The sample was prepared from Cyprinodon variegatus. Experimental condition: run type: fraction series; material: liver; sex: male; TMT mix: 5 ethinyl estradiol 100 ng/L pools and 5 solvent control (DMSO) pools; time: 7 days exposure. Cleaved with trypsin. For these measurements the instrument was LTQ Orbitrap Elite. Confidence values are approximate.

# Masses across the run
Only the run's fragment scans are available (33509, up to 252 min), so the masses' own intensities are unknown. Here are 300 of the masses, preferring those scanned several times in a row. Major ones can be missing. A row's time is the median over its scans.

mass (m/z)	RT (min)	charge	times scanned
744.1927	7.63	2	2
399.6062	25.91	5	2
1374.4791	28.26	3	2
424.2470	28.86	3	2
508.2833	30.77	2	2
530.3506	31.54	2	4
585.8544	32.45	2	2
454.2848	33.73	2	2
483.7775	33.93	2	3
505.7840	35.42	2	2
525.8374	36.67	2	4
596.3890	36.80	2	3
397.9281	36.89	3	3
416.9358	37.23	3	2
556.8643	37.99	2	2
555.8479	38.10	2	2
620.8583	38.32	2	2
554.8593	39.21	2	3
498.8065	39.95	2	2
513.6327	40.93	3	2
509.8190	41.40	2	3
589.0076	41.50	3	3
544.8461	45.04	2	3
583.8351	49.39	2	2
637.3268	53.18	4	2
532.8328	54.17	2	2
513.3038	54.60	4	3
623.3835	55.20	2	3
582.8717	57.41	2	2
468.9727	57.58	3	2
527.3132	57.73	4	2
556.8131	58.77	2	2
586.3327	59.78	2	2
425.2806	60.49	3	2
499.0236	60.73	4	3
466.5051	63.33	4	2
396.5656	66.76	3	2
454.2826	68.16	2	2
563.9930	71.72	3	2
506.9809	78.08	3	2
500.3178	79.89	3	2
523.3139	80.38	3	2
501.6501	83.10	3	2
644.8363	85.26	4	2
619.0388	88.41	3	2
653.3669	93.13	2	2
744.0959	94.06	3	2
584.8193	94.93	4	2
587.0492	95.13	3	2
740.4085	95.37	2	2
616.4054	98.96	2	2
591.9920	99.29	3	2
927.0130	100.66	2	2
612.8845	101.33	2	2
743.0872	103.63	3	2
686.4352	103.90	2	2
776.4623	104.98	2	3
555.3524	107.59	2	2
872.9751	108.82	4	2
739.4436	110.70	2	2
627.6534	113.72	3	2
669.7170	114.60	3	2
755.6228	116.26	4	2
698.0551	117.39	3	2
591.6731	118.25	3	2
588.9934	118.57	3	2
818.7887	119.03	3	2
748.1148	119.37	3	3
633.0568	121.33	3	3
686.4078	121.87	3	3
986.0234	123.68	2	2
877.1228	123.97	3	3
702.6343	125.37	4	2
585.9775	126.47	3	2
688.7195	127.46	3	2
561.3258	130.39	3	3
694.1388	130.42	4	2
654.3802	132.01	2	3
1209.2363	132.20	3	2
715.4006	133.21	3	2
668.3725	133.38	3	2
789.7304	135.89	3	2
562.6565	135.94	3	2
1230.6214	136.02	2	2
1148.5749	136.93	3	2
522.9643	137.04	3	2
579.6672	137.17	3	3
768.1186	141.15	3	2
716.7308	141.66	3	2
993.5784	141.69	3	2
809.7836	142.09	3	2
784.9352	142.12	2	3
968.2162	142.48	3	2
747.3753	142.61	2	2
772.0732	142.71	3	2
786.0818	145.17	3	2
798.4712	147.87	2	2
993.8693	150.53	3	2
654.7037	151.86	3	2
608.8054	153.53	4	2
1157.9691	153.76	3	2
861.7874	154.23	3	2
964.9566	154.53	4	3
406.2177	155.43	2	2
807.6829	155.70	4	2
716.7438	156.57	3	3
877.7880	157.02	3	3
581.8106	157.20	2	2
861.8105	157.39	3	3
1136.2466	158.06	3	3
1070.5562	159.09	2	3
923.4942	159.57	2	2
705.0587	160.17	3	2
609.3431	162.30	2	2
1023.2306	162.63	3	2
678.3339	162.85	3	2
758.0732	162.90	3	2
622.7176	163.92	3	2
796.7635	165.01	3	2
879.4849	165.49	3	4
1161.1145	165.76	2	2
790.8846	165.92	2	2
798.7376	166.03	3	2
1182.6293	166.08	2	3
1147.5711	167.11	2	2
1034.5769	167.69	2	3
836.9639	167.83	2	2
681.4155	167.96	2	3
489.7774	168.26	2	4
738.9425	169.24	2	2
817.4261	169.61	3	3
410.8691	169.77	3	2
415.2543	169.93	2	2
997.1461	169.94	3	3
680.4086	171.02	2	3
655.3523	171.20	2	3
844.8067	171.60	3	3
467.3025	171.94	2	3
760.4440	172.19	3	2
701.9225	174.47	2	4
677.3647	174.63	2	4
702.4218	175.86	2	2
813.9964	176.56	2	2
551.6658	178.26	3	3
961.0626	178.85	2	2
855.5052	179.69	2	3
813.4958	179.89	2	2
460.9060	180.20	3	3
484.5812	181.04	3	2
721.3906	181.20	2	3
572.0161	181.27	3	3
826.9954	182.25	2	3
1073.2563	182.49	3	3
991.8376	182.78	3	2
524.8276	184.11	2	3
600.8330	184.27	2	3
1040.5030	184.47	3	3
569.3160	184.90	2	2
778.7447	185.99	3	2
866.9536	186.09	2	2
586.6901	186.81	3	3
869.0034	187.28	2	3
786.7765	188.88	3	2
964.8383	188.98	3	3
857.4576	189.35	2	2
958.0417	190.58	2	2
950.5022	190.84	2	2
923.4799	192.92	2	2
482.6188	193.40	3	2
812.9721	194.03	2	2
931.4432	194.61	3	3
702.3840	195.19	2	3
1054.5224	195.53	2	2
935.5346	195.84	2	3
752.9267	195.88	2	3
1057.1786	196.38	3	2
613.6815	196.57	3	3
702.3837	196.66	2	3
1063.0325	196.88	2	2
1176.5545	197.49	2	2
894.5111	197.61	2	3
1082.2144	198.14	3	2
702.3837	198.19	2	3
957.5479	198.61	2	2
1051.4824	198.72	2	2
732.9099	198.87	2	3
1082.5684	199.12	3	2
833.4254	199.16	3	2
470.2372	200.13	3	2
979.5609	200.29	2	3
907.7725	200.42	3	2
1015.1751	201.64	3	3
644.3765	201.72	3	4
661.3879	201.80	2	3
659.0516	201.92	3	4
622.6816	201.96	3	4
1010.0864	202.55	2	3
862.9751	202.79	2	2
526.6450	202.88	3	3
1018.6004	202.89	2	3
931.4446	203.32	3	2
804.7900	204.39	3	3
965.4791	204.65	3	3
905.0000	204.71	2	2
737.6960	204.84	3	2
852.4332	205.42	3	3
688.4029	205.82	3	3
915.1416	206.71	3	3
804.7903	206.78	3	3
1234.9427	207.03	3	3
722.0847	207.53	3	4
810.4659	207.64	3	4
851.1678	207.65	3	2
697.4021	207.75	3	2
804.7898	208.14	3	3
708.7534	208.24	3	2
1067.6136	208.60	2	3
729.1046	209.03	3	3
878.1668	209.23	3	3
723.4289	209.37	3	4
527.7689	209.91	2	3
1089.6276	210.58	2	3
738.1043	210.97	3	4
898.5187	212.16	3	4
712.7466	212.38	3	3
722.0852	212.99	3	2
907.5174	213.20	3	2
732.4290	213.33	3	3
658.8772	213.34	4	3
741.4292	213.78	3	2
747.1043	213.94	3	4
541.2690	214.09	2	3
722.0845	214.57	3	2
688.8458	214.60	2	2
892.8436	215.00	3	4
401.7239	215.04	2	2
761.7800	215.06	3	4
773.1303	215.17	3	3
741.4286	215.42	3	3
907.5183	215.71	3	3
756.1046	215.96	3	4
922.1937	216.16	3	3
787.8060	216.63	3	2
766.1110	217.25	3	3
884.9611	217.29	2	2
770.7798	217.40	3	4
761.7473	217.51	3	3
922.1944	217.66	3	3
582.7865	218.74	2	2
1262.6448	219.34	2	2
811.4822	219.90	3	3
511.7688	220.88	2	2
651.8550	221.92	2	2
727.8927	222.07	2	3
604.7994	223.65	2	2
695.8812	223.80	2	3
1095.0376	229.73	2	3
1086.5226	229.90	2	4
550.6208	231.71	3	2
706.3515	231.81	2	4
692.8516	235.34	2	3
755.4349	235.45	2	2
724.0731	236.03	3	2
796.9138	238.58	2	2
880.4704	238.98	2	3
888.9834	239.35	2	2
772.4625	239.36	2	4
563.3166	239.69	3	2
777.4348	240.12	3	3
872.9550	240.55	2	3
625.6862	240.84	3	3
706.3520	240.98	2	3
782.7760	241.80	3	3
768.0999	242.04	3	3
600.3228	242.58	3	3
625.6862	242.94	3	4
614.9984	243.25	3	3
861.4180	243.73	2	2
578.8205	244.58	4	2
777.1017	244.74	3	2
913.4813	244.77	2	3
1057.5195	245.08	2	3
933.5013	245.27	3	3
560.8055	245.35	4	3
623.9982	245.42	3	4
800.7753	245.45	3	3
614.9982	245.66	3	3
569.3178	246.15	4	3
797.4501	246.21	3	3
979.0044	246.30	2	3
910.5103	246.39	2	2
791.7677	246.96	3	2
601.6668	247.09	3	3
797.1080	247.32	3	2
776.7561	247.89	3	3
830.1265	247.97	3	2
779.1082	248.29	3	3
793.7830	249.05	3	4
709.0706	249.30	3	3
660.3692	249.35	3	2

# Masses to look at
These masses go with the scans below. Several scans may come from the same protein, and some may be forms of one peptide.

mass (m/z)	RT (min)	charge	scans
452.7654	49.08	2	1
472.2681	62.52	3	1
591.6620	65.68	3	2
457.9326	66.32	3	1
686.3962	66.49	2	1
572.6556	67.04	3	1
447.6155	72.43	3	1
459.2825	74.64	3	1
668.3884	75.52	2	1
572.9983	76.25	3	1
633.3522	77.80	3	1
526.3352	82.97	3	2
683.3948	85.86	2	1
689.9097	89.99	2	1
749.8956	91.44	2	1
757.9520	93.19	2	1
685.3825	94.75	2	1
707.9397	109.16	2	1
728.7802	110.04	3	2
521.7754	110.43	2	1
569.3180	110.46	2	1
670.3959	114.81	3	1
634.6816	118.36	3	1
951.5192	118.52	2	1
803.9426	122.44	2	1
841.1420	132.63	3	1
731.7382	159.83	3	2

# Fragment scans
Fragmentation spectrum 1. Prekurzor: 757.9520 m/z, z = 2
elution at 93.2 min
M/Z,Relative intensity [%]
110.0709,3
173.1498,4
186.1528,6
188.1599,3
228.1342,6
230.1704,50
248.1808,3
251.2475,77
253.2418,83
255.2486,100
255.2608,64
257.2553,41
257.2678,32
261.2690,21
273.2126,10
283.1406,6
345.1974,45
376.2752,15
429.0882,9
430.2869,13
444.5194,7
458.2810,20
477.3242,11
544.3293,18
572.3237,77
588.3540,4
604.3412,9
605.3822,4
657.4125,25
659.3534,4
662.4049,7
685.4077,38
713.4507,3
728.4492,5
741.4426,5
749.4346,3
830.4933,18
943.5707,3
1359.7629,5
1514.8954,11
Best match: [+229.1629]-DLNLAPGQTK[+229.1629], high
From: Protein 4.1 (A0A3Q2FN81)
Assignments:
- 230.1704: whole tag
- 283.1406: internal PGQ
- 345.1974: b1
- 376.2752: y1
- 430.2869: a2
- 458.2810: b2
- 477.3242: y2
- 544.3293: a3
- 572.3237: b3
- 588.3540: y3-NH3
- 605.3822: y3
- 657.4125: a4
- 662.4049: y4
- 685.4077: b4
- 741.4426: y5-H2O
- 749.4346: prec-NH3++
- 830.4933: y6
- 943.5707: y7
- 1514.8954: prec

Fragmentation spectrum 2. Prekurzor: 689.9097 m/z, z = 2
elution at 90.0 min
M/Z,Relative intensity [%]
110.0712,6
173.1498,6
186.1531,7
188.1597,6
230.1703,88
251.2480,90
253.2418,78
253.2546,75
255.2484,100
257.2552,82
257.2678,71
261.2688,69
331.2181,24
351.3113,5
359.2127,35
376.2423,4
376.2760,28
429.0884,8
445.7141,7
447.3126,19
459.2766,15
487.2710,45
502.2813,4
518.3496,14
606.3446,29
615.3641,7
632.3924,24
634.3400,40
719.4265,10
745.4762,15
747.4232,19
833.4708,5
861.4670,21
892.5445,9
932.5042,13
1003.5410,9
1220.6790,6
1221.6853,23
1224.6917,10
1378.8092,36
Best match: [+229.1629]-EQFINAAK[+229.1629], high
From: Trypsin (P00761, Sus scrofa), a common contaminant
Assignments:
- 230.1703: whole tag
- 331.2181: a1
- 359.2127: b1
- 376.2760: y1
- 447.3126: y2
- 459.2766: a2
- 487.2710: b2
- 518.3496: y3
- 606.3446: a3
- 615.3641: y4-NH3
- 632.3924: y4
- 634.3400: b3
- 719.4265: a4
- 745.4762: y5
- 747.4232: b4
- 833.4708: a5
- 861.4670: b5
- 892.5445: y6
- 932.5042: b6
- 1003.5410: b7
- 1378.8092: prec

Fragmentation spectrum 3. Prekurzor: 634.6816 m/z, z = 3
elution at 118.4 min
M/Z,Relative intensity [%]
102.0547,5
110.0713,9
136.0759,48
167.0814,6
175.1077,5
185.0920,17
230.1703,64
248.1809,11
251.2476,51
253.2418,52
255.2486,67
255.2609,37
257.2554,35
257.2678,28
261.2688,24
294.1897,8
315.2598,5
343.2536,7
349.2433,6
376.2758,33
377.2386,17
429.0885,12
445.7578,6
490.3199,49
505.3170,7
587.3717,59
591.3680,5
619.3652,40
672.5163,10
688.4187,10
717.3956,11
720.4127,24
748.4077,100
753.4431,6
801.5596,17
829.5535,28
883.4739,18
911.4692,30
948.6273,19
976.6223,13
Best match: [+229.1629]-FLEEYTTTTPNK[+229.1629], high
From: Dolichyl-diphosphooligosaccharide--protein glycosyltransferase subunit DAD1 (A0A3Q2CPQ4)
Assignments:
- 102.0547: imm E
- 136.0759: imm Y
- 230.1703: whole tag
- 294.1897: y3++
- 349.2433: a1
- 376.2758: y1
- 377.2386: b1
- 445.7578: y6++
- 490.3199: b2
- 587.3717: y3
- 591.3680: a3
- 619.3652: b3
- 688.4187: y4
- 720.4127: a4
- 748.4077: b4
- 883.4739: a5
- 911.4692: b5

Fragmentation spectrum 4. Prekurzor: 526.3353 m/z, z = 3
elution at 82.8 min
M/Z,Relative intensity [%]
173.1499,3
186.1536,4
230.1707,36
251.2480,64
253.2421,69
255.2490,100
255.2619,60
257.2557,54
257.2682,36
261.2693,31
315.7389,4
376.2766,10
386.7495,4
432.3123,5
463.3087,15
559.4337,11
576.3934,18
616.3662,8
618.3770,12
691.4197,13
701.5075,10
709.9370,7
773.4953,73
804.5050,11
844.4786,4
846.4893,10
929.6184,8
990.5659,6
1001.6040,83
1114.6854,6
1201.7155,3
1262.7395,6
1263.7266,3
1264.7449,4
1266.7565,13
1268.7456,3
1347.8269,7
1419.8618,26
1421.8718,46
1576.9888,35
Best match: [+229.1629]-K[+229.1629]ADIDLSK[+229.1629], high
From: Small ribosomal subunit protein uS13 (A0A3Q2CSD2)
Assignments:
- 230.1707: whole tag
- 376.2766: y1
- 463.3087: y2
- 559.4337: a1
- 576.3934: y3
- 691.4197: y4
- 773.4953: b3
- 804.5050: y5
- 990.5659: y7
- 1001.6040: b5
- 1114.6854: b6
- 1201.7155: b7
- 1576.9888: prec

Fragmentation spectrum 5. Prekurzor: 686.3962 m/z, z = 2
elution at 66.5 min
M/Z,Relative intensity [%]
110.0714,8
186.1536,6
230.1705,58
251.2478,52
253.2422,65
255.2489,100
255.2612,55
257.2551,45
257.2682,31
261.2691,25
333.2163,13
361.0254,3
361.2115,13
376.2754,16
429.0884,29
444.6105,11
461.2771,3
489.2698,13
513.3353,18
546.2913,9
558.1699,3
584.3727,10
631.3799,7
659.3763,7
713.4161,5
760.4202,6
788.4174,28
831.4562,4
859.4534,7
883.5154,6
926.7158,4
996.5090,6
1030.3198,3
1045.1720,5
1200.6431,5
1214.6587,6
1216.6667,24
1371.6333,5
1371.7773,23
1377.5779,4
Best match: [+229.1629]-MQGLEAHK[+229.1629], high
From: Solute carrier family 25 member 1 (A0A3Q2DTK1)
Assignments:
- 110.0714: imm H
- 230.1705: whole tag
- 333.2163: a1
- 361.2115: b1
- 376.2754: y1
- 461.2771: a2
- 489.2698: b2
- 513.3353: y2
- 546.2913: b3
- 584.3727: y3
- 631.3799: a4
- 659.3763: b4
- 713.4161: y4
- 760.4202: a5
- 788.4174: b5
- 831.4562: a6
- 859.4534: b6
- 883.5154: y6
- 996.5090: b7
- 1371.7773: prec

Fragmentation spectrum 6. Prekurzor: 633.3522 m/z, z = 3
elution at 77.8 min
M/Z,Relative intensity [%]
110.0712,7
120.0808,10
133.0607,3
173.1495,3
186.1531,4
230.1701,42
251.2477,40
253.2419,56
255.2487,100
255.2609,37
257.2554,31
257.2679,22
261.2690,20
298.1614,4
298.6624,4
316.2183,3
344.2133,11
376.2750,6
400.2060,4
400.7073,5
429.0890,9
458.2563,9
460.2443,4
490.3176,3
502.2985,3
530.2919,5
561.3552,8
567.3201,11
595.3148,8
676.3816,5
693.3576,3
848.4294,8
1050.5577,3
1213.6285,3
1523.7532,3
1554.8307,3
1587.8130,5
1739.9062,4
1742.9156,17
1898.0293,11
Best match: [+229.1629]-NWYK[+229.1629]GDDANK[+229.1629], fairly high
From: Solute carrier family 25 member 1 (A0A3Q2DTK1)
Assignments:
- 230.1701: whole tag
- 316.2183: a1
- 344.2133: b1
- 376.2750: y1
- 490.3176: y2
- 502.2985: a2
- 530.2919: b2
- 561.3552: y3
- 676.3816: y4
- 693.3576: b3
- 848.4294: y6
- 1554.8307: y9
- 1898.0293: prec

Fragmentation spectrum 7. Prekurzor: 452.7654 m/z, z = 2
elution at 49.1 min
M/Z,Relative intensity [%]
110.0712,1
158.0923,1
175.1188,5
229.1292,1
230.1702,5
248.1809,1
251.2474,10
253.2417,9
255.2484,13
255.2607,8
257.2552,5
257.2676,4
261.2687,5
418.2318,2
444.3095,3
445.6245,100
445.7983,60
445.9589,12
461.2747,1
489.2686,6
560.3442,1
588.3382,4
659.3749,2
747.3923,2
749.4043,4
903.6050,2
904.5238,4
Best match: [+229.1629]-GMAVAAR, fairly high
From: DAB adaptor protein 2 (A0A3Q2FBV8)
Assignments:
- 158.0923: y1-NH3
- 175.1188: y1
- 229.1292: y2-NH3
- 230.1702: whole tag
- 418.2318: b2
- 461.2747: a3
- 489.2686: b3
- 560.3442: a4
- 588.3382: b4
- 659.3749: b5
- 904.5238: prec

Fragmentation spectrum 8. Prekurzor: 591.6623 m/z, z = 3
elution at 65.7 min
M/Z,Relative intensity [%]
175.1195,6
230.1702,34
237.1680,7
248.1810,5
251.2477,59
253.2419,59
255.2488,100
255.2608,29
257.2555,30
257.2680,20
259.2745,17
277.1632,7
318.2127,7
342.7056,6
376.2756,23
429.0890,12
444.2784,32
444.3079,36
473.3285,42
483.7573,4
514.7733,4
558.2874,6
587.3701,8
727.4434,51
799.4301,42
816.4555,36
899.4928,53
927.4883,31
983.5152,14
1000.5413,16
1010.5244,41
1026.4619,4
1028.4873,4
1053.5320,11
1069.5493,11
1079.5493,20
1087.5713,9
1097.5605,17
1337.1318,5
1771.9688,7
Best match: [+229.1629]-FIH[+57.0215]DQTSANPK[+229.1629], medium
From: Solute carrier family 25 member 1 (A0A3Q2DTK1), if the peptide is right
Assignments:
- 230.1702: whole tag
- 237.1680: y2++
- 342.7056: b3++
- 376.2756: y1
- 473.3285: y2
- 514.7733: b6++
- 558.2874: b7++
- 587.3701: y3
- 799.4301: b4
- 899.4928: a5
- 927.4883: b5
- 1010.5244: b6-H2O
- 1097.5605: b7-H2O

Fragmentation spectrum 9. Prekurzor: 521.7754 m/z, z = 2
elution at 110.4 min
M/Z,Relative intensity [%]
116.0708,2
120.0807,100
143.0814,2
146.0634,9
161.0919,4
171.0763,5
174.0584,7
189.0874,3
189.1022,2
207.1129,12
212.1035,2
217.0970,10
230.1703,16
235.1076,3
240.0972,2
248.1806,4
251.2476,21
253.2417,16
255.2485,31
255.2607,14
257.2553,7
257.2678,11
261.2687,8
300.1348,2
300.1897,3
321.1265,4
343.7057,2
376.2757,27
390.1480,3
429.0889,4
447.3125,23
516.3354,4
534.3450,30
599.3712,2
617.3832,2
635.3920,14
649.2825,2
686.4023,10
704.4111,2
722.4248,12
Best match: [+42.0106]-MFSTSAK[+229.1629], high
From: 40S ribosomal protein S7 (A0A3Q2GNI1)
Assignments:
- 120.0807: imm F
- 146.0634: a1
- 161.0919: internal ST-CO
- 171.0763: internal ST-H2O
- 174.0584: b1
- 189.0874: internal ST
- 207.1129: internal FS-CO
- 217.0970: internal FS-H2O
- 230.1703: whole tag
- 235.1076: internal FS
- 321.1265: b2
- 376.2757: y1
- 390.1480: b3-H2O
- 447.3125: y2
- 516.3354: y3-H2O
- 534.3450: y3
- 617.3832: y4-H2O
- 635.3920: y4
- 704.4111: y5-H2O
- 722.4248: y5

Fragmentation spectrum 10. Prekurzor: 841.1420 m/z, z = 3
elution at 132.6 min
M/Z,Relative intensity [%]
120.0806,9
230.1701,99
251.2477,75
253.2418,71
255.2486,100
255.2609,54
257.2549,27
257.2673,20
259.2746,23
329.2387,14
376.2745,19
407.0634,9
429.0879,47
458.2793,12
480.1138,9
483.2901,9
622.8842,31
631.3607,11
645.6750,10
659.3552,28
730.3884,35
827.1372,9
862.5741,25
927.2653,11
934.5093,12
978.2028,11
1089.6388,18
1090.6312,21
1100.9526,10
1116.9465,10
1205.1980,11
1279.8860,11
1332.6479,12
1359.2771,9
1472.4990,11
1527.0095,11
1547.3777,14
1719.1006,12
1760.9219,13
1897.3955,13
Best match: [+229.1629]-VENSAFTALDPLGDK[+229.1629]EK[+229.1629], fairly high
From: DAB adaptor protein 2 (A0A3Q2FBV8)
Assignments:
- 120.0806: imm F
- 230.1701: whole tag
- 329.2387: b1
- 376.2745: y1
- 458.2793: b2
- 622.8842: y7++
- 631.3607: a4
- 659.3552: b4
- 730.3884: b5
- 862.5741: y3

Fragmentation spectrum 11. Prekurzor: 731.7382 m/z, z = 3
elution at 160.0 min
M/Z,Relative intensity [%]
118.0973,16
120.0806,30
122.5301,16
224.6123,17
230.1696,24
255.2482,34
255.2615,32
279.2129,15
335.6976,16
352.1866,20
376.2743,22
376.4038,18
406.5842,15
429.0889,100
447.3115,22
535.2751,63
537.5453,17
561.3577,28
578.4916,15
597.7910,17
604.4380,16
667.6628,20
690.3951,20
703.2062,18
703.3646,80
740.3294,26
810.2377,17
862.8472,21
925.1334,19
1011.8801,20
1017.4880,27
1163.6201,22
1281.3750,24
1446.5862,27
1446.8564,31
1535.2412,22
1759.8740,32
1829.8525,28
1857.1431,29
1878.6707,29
Best match: [+229.1629]-SMSPAQADLLFLENAK[+229.1629], fairly high
From: Protein 4.1 (A0A3Q2FN81)
Assignments:
- 120.0806: imm F
- 230.1696: whole tag
- 376.2743: y1
- 447.3115: y2
- 535.2751: b3
- 561.3577: y3
- 690.3951: y4
- 703.3646: b5
- 1017.4880: b8

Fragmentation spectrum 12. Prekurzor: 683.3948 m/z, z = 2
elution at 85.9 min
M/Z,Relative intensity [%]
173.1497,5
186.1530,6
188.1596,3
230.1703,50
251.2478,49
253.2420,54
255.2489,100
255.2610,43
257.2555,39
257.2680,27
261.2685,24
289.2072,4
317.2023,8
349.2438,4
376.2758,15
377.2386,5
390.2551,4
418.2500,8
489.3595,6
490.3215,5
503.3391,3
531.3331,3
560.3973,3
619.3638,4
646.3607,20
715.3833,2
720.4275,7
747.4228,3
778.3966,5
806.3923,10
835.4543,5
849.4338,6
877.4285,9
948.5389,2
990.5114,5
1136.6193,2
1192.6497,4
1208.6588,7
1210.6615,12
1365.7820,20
Best match: [+229.1629]-STLDC[+57.0215]AIK[+229.1629], medium; else [+229.1629]-STLDC[+57.0215]ALK[+229.1629], very low
From: Solute carrier family 25 member 1 (A0A3Q2DTK1)
Assignments for the leading candidate:
- 230.1703: whole tag
- 289.2072: a1
- 317.2023: b1
- 376.2758: y1
- 390.2551: a2
- 418.2500: b2
- 489.3595: y2
- 503.3391: a3
- 531.3331: b3
- 560.3973: y3
- 646.3607: b4
- 720.4275: y4
- 778.3966: a5
- 806.3923: b5
- 835.4543: y5
- 849.4338: a6
- 877.4285: b6
- 948.5389: y6
- 990.5114: b7
- 1365.7820: prec

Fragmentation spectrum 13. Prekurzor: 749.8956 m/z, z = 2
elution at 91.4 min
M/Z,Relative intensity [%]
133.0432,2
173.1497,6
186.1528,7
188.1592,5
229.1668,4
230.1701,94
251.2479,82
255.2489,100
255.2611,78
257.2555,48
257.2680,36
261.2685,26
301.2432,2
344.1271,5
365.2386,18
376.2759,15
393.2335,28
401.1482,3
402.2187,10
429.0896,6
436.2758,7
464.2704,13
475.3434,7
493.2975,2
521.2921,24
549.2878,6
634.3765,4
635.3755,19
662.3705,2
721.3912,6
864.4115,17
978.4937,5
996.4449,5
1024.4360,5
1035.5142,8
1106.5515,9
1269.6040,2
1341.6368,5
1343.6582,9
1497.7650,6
Best match: [+229.1629]-YAGPMDC[+57.0215]VK[+229.1629], high
From: Mitochondrial carnitine/acylcarnitine carrier protein (A0A3Q2CPA1)
Assignments:
- 133.0432: imm C(cam)
- 230.1701: whole tag
- 344.1271: internal PMD
- 365.2386: a1
- 376.2759: y1
- 393.2335: b1
- 401.1482: internal GPMD
- 436.2758: a2
- 464.2704: b2
- 475.3434: y2
- 493.2975: a3
- 521.2921: b3
- 635.3755: y3
- 864.4115: b6
- 978.4937: y6
- 996.4449: a7
- 1024.4360: b7
- 1035.5142: y7
- 1106.5515: y8

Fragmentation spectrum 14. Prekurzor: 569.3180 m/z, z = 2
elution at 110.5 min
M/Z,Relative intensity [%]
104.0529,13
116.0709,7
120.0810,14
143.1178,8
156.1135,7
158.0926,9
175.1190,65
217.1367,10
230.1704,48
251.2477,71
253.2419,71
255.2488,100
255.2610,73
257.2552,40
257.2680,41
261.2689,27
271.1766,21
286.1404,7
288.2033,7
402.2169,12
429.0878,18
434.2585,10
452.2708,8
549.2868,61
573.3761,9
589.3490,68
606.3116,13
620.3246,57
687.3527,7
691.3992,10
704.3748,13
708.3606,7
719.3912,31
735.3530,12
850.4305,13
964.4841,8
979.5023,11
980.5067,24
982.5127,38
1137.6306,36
Best match: [+229.1629]-GFN[+0.9840]AVMLR, high
From: Mitochondrial carnitine/acylcarnitine carrier protein (A0A3Q2CPA1)
Assignments:
- 104.0529: imm M
- 120.0810: imm F
- 158.0926: y1-NH3
- 175.1190: y1
- 230.1704: whole tag
- 271.1766: y2-NH3
- 286.1404: internal N[+0.9840]AV
- 288.2033: y2
- 402.2169: y3-NH3
- 434.2585: b2
- 549.2868: b3
- 589.3490: y5
- 620.3246: b4
- 687.3527: y6-NH3
- 691.3992: a5
- 704.3748: y6
- 719.3912: b5
- 850.4305: b6
- 1137.6306: prec

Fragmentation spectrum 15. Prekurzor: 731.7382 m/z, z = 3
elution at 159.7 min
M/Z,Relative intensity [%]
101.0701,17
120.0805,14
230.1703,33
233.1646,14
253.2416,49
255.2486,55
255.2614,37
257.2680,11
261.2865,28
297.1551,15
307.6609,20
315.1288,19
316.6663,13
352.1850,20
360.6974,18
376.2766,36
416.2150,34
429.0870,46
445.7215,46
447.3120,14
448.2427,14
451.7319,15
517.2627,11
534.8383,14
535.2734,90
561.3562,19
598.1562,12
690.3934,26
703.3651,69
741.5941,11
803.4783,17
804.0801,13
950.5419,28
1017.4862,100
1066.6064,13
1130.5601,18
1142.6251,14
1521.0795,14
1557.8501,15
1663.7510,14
Same precursor as scan 11 and at about the same time. Shared peaks include scan 11's b3, b5, b8, y1, y2, y3 and y4.
Best match: [+229.1629]-SMSPAQADLLFLENAK[+229.1629], high
From: Protein 4.1 (A0A3Q2FN81)
Assignments:
- 101.0701: imm Q
- 120.0805: imm F
- 230.1703: whole tag
- 297.1551: internal PAQ
- 315.1288: internal QAD
- 376.2766: y1
- 447.3120: y2
- 448.2427: b2
- 517.2627: b3-H2O
- 535.2734: b3
- 561.3562: y3
- 690.3934: y4
- 703.3651: b5
- 803.4783: y5
- 950.5419: y6
- 1017.4862: b8
- 1130.5601: b9

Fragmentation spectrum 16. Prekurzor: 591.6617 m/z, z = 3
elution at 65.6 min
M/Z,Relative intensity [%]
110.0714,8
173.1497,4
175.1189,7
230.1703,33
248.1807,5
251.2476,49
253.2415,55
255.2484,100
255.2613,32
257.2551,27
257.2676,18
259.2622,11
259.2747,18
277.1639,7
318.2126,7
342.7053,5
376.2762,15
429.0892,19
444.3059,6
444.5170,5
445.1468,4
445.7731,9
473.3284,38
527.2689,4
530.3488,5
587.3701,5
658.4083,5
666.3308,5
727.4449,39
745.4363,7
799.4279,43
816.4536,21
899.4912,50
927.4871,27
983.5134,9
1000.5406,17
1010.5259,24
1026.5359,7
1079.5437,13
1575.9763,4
Best match: [+229.1629]-FIH[+57.0215]DQTSANPK[+229.1629], medium
From: Solute carrier family 25 member 1 (A0A3Q2DTK1), if the peptide is right
Assignments:
- 110.0714: imm H
- 230.1703: whole tag
- 342.7053: b3++
- 376.2762: y1
- 473.3284: y2
- 587.3701: y3
- 658.4083: y4
- 745.4363: y5
- 799.4279: b4
- 899.4912: a5
- 927.4871: b5
- 1010.5259: b6-H2O

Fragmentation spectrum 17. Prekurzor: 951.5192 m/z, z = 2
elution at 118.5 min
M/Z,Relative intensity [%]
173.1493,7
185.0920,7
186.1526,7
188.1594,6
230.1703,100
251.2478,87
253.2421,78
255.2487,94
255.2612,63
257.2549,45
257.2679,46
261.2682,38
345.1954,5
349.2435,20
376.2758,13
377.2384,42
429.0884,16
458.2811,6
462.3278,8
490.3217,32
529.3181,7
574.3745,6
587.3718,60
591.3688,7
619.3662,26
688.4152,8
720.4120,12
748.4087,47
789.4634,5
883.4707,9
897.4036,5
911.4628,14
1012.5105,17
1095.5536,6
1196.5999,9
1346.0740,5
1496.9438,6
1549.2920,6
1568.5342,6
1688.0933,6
The same neutral mass as scan 3, in a different charge state and at about the same time. Recurring here: that scan's b1, b2, b3, b4, b5, y1, y3 and y4.
Best match: [+229.1629]-FLEEYTTTTPNK[+229.1629], high
From: Dolichyl-diphosphooligosaccharide--protein glycosyltransferase subunit DAD1 (A0A3Q2CPQ4)
Assignments:
- 230.1703: whole tag
- 349.2435: a1
- 376.2758: y1
- 377.2384: b1
- 462.3278: a2
- 490.3217: b2
- 587.3718: y3
- 591.3688: a3
- 619.3662: b3
- 688.4152: y4
- 720.4120: a4
- 748.4087: b4
- 789.4634: y5
- 883.4707: a5
- 911.4628: b5
- 1012.5105: b6
- 1095.5536: b7-H2O
- 1196.5999: b8-H2O

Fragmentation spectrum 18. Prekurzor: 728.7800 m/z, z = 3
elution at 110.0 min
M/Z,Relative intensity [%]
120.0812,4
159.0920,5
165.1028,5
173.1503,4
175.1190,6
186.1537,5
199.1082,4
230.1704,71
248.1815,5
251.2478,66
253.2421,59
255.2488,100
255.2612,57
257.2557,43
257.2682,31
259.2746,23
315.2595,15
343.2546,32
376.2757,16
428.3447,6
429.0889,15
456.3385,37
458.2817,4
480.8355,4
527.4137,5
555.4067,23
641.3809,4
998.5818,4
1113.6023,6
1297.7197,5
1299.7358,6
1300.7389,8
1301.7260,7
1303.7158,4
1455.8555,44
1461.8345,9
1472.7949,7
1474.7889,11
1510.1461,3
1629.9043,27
Best match: [+229.1629]-LLVPAAEGEDNLK[+229.1629]K[+229.1629], fairly high
From: QKI, KH domain containing, RNA binding a (A0A3Q2E3N1)
Assignments:
- 230.1704: whole tag
- 315.2595: a1
- 343.2546: b1
- 376.2757: y1
- 428.3447: a2
- 456.3385: b2
- 480.8355: y4++
- 527.4137: a3
- 555.4067: b3
- 1461.8345: y9

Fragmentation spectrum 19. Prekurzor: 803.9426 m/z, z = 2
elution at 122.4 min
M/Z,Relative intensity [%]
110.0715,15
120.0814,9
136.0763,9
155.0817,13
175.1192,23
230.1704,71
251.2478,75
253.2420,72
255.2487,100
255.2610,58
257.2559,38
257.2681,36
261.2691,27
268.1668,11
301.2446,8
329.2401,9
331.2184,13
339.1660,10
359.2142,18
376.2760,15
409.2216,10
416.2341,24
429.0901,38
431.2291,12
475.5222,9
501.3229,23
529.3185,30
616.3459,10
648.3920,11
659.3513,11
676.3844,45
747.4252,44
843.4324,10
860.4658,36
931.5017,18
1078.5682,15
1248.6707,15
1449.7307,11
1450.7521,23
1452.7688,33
Best match: [+229.1629]-EGLFAPSPGIYAR, high
From: Hydroxysteroid dehydrogenase like 1 (A0A3Q2EIH9)
Assignments:
- 120.0814: imm F
- 136.0763: imm Y
- 175.1192: y1
- 230.1704: whole tag
- 268.1668: internal PGI
- 331.2184: a1
- 339.1660: internal PSPG
- 359.2142: b1
- 409.2216: y3
- 416.2341: b2
- 431.2291: internal PGIY
- 501.3229: a3
- 529.3185: b3
- 648.3920: a4
- 659.3513: y6-NH3
- 676.3844: b4
- 747.4252: b5
- 843.4324: y8-NH3
- 860.4658: y8
- 931.5017: b7
- 1078.5682: y10
- 1248.6707: y12

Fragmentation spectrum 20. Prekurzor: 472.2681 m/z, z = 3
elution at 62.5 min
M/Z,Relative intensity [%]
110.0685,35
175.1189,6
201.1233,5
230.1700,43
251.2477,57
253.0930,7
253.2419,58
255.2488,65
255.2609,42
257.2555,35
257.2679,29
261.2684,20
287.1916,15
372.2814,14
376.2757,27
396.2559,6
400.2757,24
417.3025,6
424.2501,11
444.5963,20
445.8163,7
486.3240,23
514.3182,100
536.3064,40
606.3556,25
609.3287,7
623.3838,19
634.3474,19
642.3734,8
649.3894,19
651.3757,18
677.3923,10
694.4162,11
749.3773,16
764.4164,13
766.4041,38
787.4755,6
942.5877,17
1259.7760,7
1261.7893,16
Best match: [+229.1629]-GLNHDLC[+57.0215]K[+229.1629], high
From: Protein disulfide isomerase family A, member 5 (A0A3Q2GQW5)
Assignments:
- 230.1700: whole tag
- 253.0930: internal HD
- 287.1916: b1
- 372.2814: a2
- 376.2757: y1
- 400.2757: b2
- 486.3240: a3
- 514.3182: b3
- 536.3064: y2
- 623.3838: a4
- 634.3474: b4-NH3
- 649.3894: y3
- 651.3757: b4
- 749.3773: b5-NH3
- 764.4164: y4
- 766.4041: b5

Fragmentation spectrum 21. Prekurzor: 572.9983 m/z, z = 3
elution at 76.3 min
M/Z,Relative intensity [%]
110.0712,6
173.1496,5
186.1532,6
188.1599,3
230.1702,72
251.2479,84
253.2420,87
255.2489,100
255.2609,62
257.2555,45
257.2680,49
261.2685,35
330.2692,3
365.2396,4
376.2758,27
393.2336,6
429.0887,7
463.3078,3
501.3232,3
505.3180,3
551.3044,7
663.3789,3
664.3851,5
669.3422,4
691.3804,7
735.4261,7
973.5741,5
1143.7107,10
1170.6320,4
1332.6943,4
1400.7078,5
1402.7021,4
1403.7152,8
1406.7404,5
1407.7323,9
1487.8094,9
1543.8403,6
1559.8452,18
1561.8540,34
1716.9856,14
Best match: [+229.1629]-YFEK[+229.1629]GEEK[+229.1629], fairly high
From: Protein disulfide isomerase family A, member 5 (A0A3Q2GQW5)
Assignments:
- 230.1702: whole tag
- 365.2396: a1
- 376.2758: y1
- 393.2336: b1
- 505.3180: y2
- 669.3422: b3
- 691.3804: y4
- 1716.9856: prec

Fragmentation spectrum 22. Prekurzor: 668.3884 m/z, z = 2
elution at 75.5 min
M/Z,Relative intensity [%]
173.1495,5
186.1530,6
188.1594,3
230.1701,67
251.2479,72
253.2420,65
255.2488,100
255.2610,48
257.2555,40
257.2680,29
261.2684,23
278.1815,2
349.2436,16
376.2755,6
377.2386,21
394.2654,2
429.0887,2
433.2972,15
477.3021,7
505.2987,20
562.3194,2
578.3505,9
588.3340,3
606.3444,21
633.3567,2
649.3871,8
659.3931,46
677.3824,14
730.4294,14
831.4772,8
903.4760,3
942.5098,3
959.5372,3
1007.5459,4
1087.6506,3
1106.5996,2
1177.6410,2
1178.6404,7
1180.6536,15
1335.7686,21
Best match: [+229.1629]-FQTAPEGK[+229.1629], high
From: Mitochondrial carnitine/acylcarnitine carrier protein (A0A3Q2CPA1)
Assignments:
- 230.1701: whole tag
- 349.2436: a1
- 376.2755: y1
- 377.2386: b1
- 433.2972: y2
- 477.3021: a2
- 505.2987: b2
- 578.3505: a3
- 588.3340: b3-H2O
- 606.3444: b3
- 649.3871: a4
- 659.3931: y4
- 677.3824: b4
- 730.4294: y5
- 831.4772: y6
- 903.4760: b6
- 942.5098: y7-NH3
- 959.5372: y7
- 1335.7686: prec

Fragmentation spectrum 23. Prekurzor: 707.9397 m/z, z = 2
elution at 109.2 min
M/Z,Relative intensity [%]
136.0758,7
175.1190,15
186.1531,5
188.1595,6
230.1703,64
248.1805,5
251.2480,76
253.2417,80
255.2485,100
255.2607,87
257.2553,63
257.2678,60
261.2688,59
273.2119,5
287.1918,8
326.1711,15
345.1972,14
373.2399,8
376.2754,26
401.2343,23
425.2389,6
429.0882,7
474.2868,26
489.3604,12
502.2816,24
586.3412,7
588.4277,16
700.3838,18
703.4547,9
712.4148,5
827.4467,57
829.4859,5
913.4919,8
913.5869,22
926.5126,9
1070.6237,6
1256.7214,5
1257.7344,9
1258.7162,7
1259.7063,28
Best match: [+229.1629]-GNTPLDVIK[+229.1629], high
From: Solute carrier family 25 member 1 (A0A3Q2DTK1)
Assignments:
- 230.1703: whole tag
- 287.1918: b1
- 326.1711: internal PLD
- 373.2399: a2
- 376.2754: y1
- 401.2343: b2
- 425.2389: internal PLDV
- 474.2868: a3
- 489.3604: y2
- 502.2816: b3
- 588.4277: y3
- 703.4547: y4
- 712.4148: b5
- 827.4467: b6
- 913.5869: y6
- 926.5126: b7

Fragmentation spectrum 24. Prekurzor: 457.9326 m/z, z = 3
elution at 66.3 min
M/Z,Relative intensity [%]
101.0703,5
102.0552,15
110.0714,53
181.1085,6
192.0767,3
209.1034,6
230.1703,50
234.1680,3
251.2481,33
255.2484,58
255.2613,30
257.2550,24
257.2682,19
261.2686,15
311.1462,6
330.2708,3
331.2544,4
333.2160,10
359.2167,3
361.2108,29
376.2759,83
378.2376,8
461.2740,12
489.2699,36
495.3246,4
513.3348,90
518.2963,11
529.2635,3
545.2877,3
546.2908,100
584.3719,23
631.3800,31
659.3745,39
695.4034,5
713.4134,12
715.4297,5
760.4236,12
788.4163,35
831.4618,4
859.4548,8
The same neutral mass as scan 5, in a different charge state and at about the same time. Recurring here: scan 5's b3, b4, b5, b6, y1, y2, y3 and y4.
Best match: [+229.1629]-MQGLEAHK[+229.1629], high
From: Solute carrier family 25 member 1 (A0A3Q2DTK1)
Assignments:
- 101.0703: imm Q
- 102.0552: imm E
- 110.0714: imm H
- 181.1085: internal AH-CO
- 209.1034: internal AH
- 230.1703: whole tag
- 333.2160: a1
- 361.2108: b1
- 376.2759: y1
- 461.2740: a2
- 489.2699: b2
- 495.3246: y2-H2O
- 513.3348: y2
- 518.2963: a3
- 529.2635: b3-NH3
- 546.2908: b3
- 584.3719: y3
- 631.3800: a4
- 659.3745: b4
- 695.4034: y4-H2O
- 713.4134: y4
- 760.4236: a5
- 788.4163: b5
- 831.4618: a6
- 859.4548: b6

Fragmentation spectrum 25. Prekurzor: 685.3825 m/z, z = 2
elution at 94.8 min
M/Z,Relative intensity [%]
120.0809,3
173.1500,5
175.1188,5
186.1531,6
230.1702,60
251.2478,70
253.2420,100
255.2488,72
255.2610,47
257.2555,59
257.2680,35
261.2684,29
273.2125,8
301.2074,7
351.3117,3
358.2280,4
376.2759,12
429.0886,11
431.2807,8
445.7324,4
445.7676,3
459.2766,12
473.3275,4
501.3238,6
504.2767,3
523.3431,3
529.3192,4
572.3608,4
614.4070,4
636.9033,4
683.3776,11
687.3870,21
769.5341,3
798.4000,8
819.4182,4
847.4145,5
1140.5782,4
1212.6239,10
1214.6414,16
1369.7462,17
Best match: [+229.1629]-AGTIDC[+57.0215]FK[+229.1629], high
From: Mitochondrial carnitine/acylcarnitine carrier protein (A0A3Q2CPA1)
Assignments:
- 120.0809: imm F
- 230.1702: whole tag
- 273.2125: a1
- 301.2074: b1
- 358.2280: b2
- 376.2759: y1
- 431.2807: a3
- 459.2766: b3
- 523.3431: y2
- 572.3608: b4
- 683.3776: y3
- 687.3870: b5
- 798.4000: y4
- 819.4182: a6
- 847.4145: b6
- 1369.7462: prec

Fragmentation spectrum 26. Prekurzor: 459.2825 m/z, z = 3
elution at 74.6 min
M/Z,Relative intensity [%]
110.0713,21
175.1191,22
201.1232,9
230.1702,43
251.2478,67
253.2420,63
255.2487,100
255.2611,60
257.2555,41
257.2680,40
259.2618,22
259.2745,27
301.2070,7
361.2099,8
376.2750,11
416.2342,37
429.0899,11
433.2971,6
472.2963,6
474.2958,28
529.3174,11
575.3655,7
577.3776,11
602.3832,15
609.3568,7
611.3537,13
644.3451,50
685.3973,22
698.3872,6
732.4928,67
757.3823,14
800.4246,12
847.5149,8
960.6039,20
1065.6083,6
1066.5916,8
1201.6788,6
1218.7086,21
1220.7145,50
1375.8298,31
Best match: [+229.1629]-ADIDLSK[+229.1629]R, high
From: Small ribosomal subunit protein uS13 (A0A3Q2CSD2)
Assignments:
- 175.1191: y1
- 230.1702: whole tag
- 301.2070: b1
- 416.2342: b2
- 472.2963: y6-NH3++
- 529.3174: b3
- 602.3832: y3-NH3
- 644.3451: b4
- 732.4928: y4
- 847.5149: y5
- 960.6039: y6
- 1375.8298: prec

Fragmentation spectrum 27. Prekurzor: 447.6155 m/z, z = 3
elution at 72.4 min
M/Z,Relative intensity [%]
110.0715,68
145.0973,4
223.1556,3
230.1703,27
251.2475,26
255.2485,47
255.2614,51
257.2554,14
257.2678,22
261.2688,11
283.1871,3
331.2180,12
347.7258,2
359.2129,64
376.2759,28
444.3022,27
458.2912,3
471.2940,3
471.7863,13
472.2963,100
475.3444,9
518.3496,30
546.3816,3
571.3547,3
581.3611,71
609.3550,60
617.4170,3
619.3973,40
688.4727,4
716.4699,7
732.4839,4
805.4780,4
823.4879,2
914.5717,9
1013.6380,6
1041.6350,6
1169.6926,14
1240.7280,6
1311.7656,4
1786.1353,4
Best match: [+229.1629]-ELHITAAK[+229.1629], high
From: 40S ribosomal protein S7 (A0A3Q2GNI1)
Assignments:
- 110.0715: imm H
- 230.1703: whole tag
- 331.2180: a1
- 359.2129: b1
- 376.2759: y1
- 444.3022: a2
- 472.2963: b2
- 518.3496: y3
- 581.3611: a3
- 609.3550: b3
- 619.3973: y4
- 732.4839: y5
- 805.4780: b5-H2O
- 823.4879: b5

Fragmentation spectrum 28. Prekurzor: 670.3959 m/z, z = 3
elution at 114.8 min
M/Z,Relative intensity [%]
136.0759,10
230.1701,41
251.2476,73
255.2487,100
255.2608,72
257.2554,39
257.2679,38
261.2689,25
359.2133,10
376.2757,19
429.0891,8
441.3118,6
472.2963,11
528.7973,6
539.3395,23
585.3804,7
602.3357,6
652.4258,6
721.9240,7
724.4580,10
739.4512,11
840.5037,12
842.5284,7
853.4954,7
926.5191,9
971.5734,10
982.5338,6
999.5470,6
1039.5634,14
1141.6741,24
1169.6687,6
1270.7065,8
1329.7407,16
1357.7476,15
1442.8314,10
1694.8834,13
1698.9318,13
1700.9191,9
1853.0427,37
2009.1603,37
Best match: [+229.1629]-ELIREEGITSLYK[+229.1629], high
From: Mitochondrial carnitine/acylcarnitine carrier protein (A0A3Q2CPA1)
Assignments:
- 136.0759: imm Y
- 230.1701: whole tag
- 359.2133: b1
- 376.2757: y1
- 472.2963: b2
- 528.7973: b7++
- 539.3395: y2
- 585.3804: b3
- 652.4258: y3
- 724.4580: b4-NH3
- 739.4512: y4
- 840.5037: y5
- 853.4954: b5-NH3
- 982.5338: b6-NH3
- 1039.5634: b7-NH3
- 1141.6741: a8
- 1169.6687: b8
- 1270.7065: b9
- 1357.7476: b10
- 2009.1603: prec

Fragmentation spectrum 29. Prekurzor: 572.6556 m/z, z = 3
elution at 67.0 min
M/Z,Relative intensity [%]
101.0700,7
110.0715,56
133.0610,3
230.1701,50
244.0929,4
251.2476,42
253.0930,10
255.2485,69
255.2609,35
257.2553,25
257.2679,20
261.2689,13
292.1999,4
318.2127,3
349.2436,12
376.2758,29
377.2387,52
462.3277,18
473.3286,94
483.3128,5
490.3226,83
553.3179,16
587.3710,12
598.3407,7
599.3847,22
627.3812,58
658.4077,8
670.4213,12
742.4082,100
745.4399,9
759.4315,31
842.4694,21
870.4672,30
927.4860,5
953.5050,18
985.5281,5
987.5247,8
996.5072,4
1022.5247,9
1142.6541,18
Best match: [+229.1629]-FIHDQTSANPK[+229.1629], high
From: Solute carrier family 25 member 1 (A0A3Q2DTK1)
Assignments:
- 101.0700: imm Q
- 110.0715: imm H
- 230.1701: whole tag
- 244.0929: internal DQ
- 253.0930: internal HD
- 349.2436: a1
- 376.2758: y1
- 377.2387: b1
- 462.3277: a2
- 473.3286: y2
- 490.3226: b2
- 587.3710: y3
- 599.3847: a3
- 627.3812: b3
- 658.4077: y4
- 742.4082: b4
- 745.4399: y5
- 842.4694: a5
- 870.4672: b5
- 953.5050: b6-H2O

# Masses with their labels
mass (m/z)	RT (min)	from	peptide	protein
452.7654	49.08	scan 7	[+229.1629]-GMAVAAR	DAB adaptor protein 2 (A0A3Q2FBV8)
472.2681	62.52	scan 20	[+229.1629]-GLNHDLC[+57.0215]K[+229.1629]	Protein disulfide isomerase family A, member 5 (A0A3Q2GQW5)
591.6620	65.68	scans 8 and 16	[+229.1629]-FIH[+57.0215]DQTSANPK[+229.1629] (uncertain)	Solute carrier family 25 member 1 (A0A3Q2DTK1), if the peptide is right
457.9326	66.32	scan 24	[+229.1629]-MQGLEAHK[+229.1629]	Solute carrier family 25 member 1 (A0A3Q2DTK1)
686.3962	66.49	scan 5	[+229.1629]-MQGLEAHK[+229.1629]	Solute carrier family 25 member 1 (A0A3Q2DTK1)
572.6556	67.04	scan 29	[+229.1629]-FIHDQTSANPK[+229.1629]	Solute carrier family 25 member 1 (A0A3Q2DTK1)
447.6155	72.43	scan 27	[+229.1629]-ELHITAAK[+229.1629]	40S ribosomal protein S7 (A0A3Q2GNI1)
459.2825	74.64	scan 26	[+229.1629]-ADIDLSK[+229.1629]R	Small ribosomal subunit protein uS13 (A0A3Q2CSD2)
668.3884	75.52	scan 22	[+229.1629]-FQTAPEGK[+229.1629]	Mitochondrial carnitine/acylcarnitine carrier protein (A0A3Q2CPA1)
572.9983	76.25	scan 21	[+229.1629]-YFEK[+229.1629]GEEK[+229.1629]	Protein disulfide isomerase family A, member 5 (A0A3Q2GQW5)
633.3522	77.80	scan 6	[+229.1629]-NWYK[+229.1629]GDDANK[+229.1629]	Solute carrier family 25 member 1 (A0A3Q2DTK1)
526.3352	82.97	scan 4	[+229.1629]-K[+229.1629]ADIDLSK[+229.1629]	Small ribosomal subunit protein uS13 (A0A3Q2CSD2)
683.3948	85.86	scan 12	[+229.1629]-STLDC[+57.0215]AIK[+229.1629] (I or L uncertain)	Solute carrier family 25 member 1 (A0A3Q2DTK1)
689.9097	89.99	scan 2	[+229.1629]-EQFINAAK[+229.1629]	Trypsin (P00761) of Sus scrofa, a contaminant
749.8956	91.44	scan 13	[+229.1629]-YAGPMDC[+57.0215]VK[+229.1629]	Mitochondrial carnitine/acylcarnitine carrier protein (A0A3Q2CPA1)
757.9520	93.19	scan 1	[+229.1629]-DLNLAPGQTK[+229.1629]	Protein 4.1 (A0A3Q2FN81)
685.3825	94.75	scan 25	[+229.1629]-AGTIDC[+57.0215]FK[+229.1629]	Mitochondrial carnitine/acylcarnitine carrier protein (A0A3Q2CPA1)
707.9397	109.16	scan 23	[+229.1629]-GNTPLDVIK[+229.1629]	Solute carrier family 25 member 1 (A0A3Q2DTK1)
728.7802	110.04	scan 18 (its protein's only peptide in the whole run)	[+229.1629]-LLVPAAEGEDNLK[+229.1629]K[+229.1629]	QKI, KH domain containing, RNA binding a (A0A3Q2E3N1) (rests on one peptide)
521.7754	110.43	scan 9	[+42.0106]-MFSTSAK[+229.1629]	40S ribosomal protein S7 (A0A3Q2GNI1)
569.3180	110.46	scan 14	[+229.1629]-GFN[+0.9840]AVMLR	Mitochondrial carnitine/acylcarnitine carrier protein (A0A3Q2CPA1)
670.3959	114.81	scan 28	[+229.1629]-ELIREEGITSLYK[+229.1629]	Mitochondrial carnitine/acylcarnitine carrier protein (A0A3Q2CPA1)
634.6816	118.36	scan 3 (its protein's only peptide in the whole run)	[+229.1629]-FLEEYTTTTPNK[+229.1629]	Dolichyl-diphosphooligosaccharide--protein glycosyltransferase subunit DAD1 (A0A3Q2CPQ4) (rests on one peptide)
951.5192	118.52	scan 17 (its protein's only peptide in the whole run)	[+229.1629]-FLEEYTTTTPNK[+229.1629]	Dolichyl-diphosphooligosaccharide--protein glycosyltransferase subunit DAD1 (A0A3Q2CPQ4) (rests on one peptide)
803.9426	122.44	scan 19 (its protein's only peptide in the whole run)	[+229.1629]-EGLFAPSPGIYAR	Hydroxysteroid dehydrogenase like 1 (A0A3Q2EIH9) (rests on one peptide)
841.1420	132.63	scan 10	[+229.1629]-VENSAFTALDPLGDK[+229.1629]EK[+229.1629]	DAB adaptor protein 2 (A0A3Q2FBV8)
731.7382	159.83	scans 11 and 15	[+229.1629]-SMSPAQADLLFLENAK[+229.1629]	Protein 4.1 (A0A3Q2FN81)

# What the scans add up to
- Scans 1, 11 and 15: 2 peptides of Protein 4.1 (A0A3Q2FN81). These scans cover residues 143-152 and 167-182 of its 570 residues.
- Scans 4 and 26: 2 peptides of Small ribosomal subunit protein uS13 (A0A3Q2CSD2). These scans cover residues 47-55 of its 152 residues.
- Scans 5, 6, 12, 23, 24 and 29: 5 peptides of Solute carrier family 25 member 1 (A0A3Q2DTK1). These scans cover residues 156-166, 213-222, 243-251, 254-261 and 264-271 of its 317 residues. Scans 8 and 16 may belong here too.
- Scans 7 and 10: 2 peptides of DAB adaptor protein 2 (A0A3Q2FBV8). These scans cover residues 93-99 and 593-609 of its 767 residues.
- Scans 9 and 27: 2 peptides of 40S ribosomal protein S7 (A0A3Q2GNI1). These scans cover residues 1-7 and 42-49 of its 176 residues.
- Scans 13, 14, 22, 25 and 28: 5 peptides of Mitochondrial carnitine/acylcarnitine carrier protein (A0A3Q2CPA1). These scans cover residues 53-60, 149-157, 237-244 and 255-275 of its 301 residues.
- Scans 20 and 21: 2 peptides of Protein disulfide isomerase family A, member 5 (A0A3Q2GQW5). These scans cover residues 200-207 and 303-310 of its 363 residues.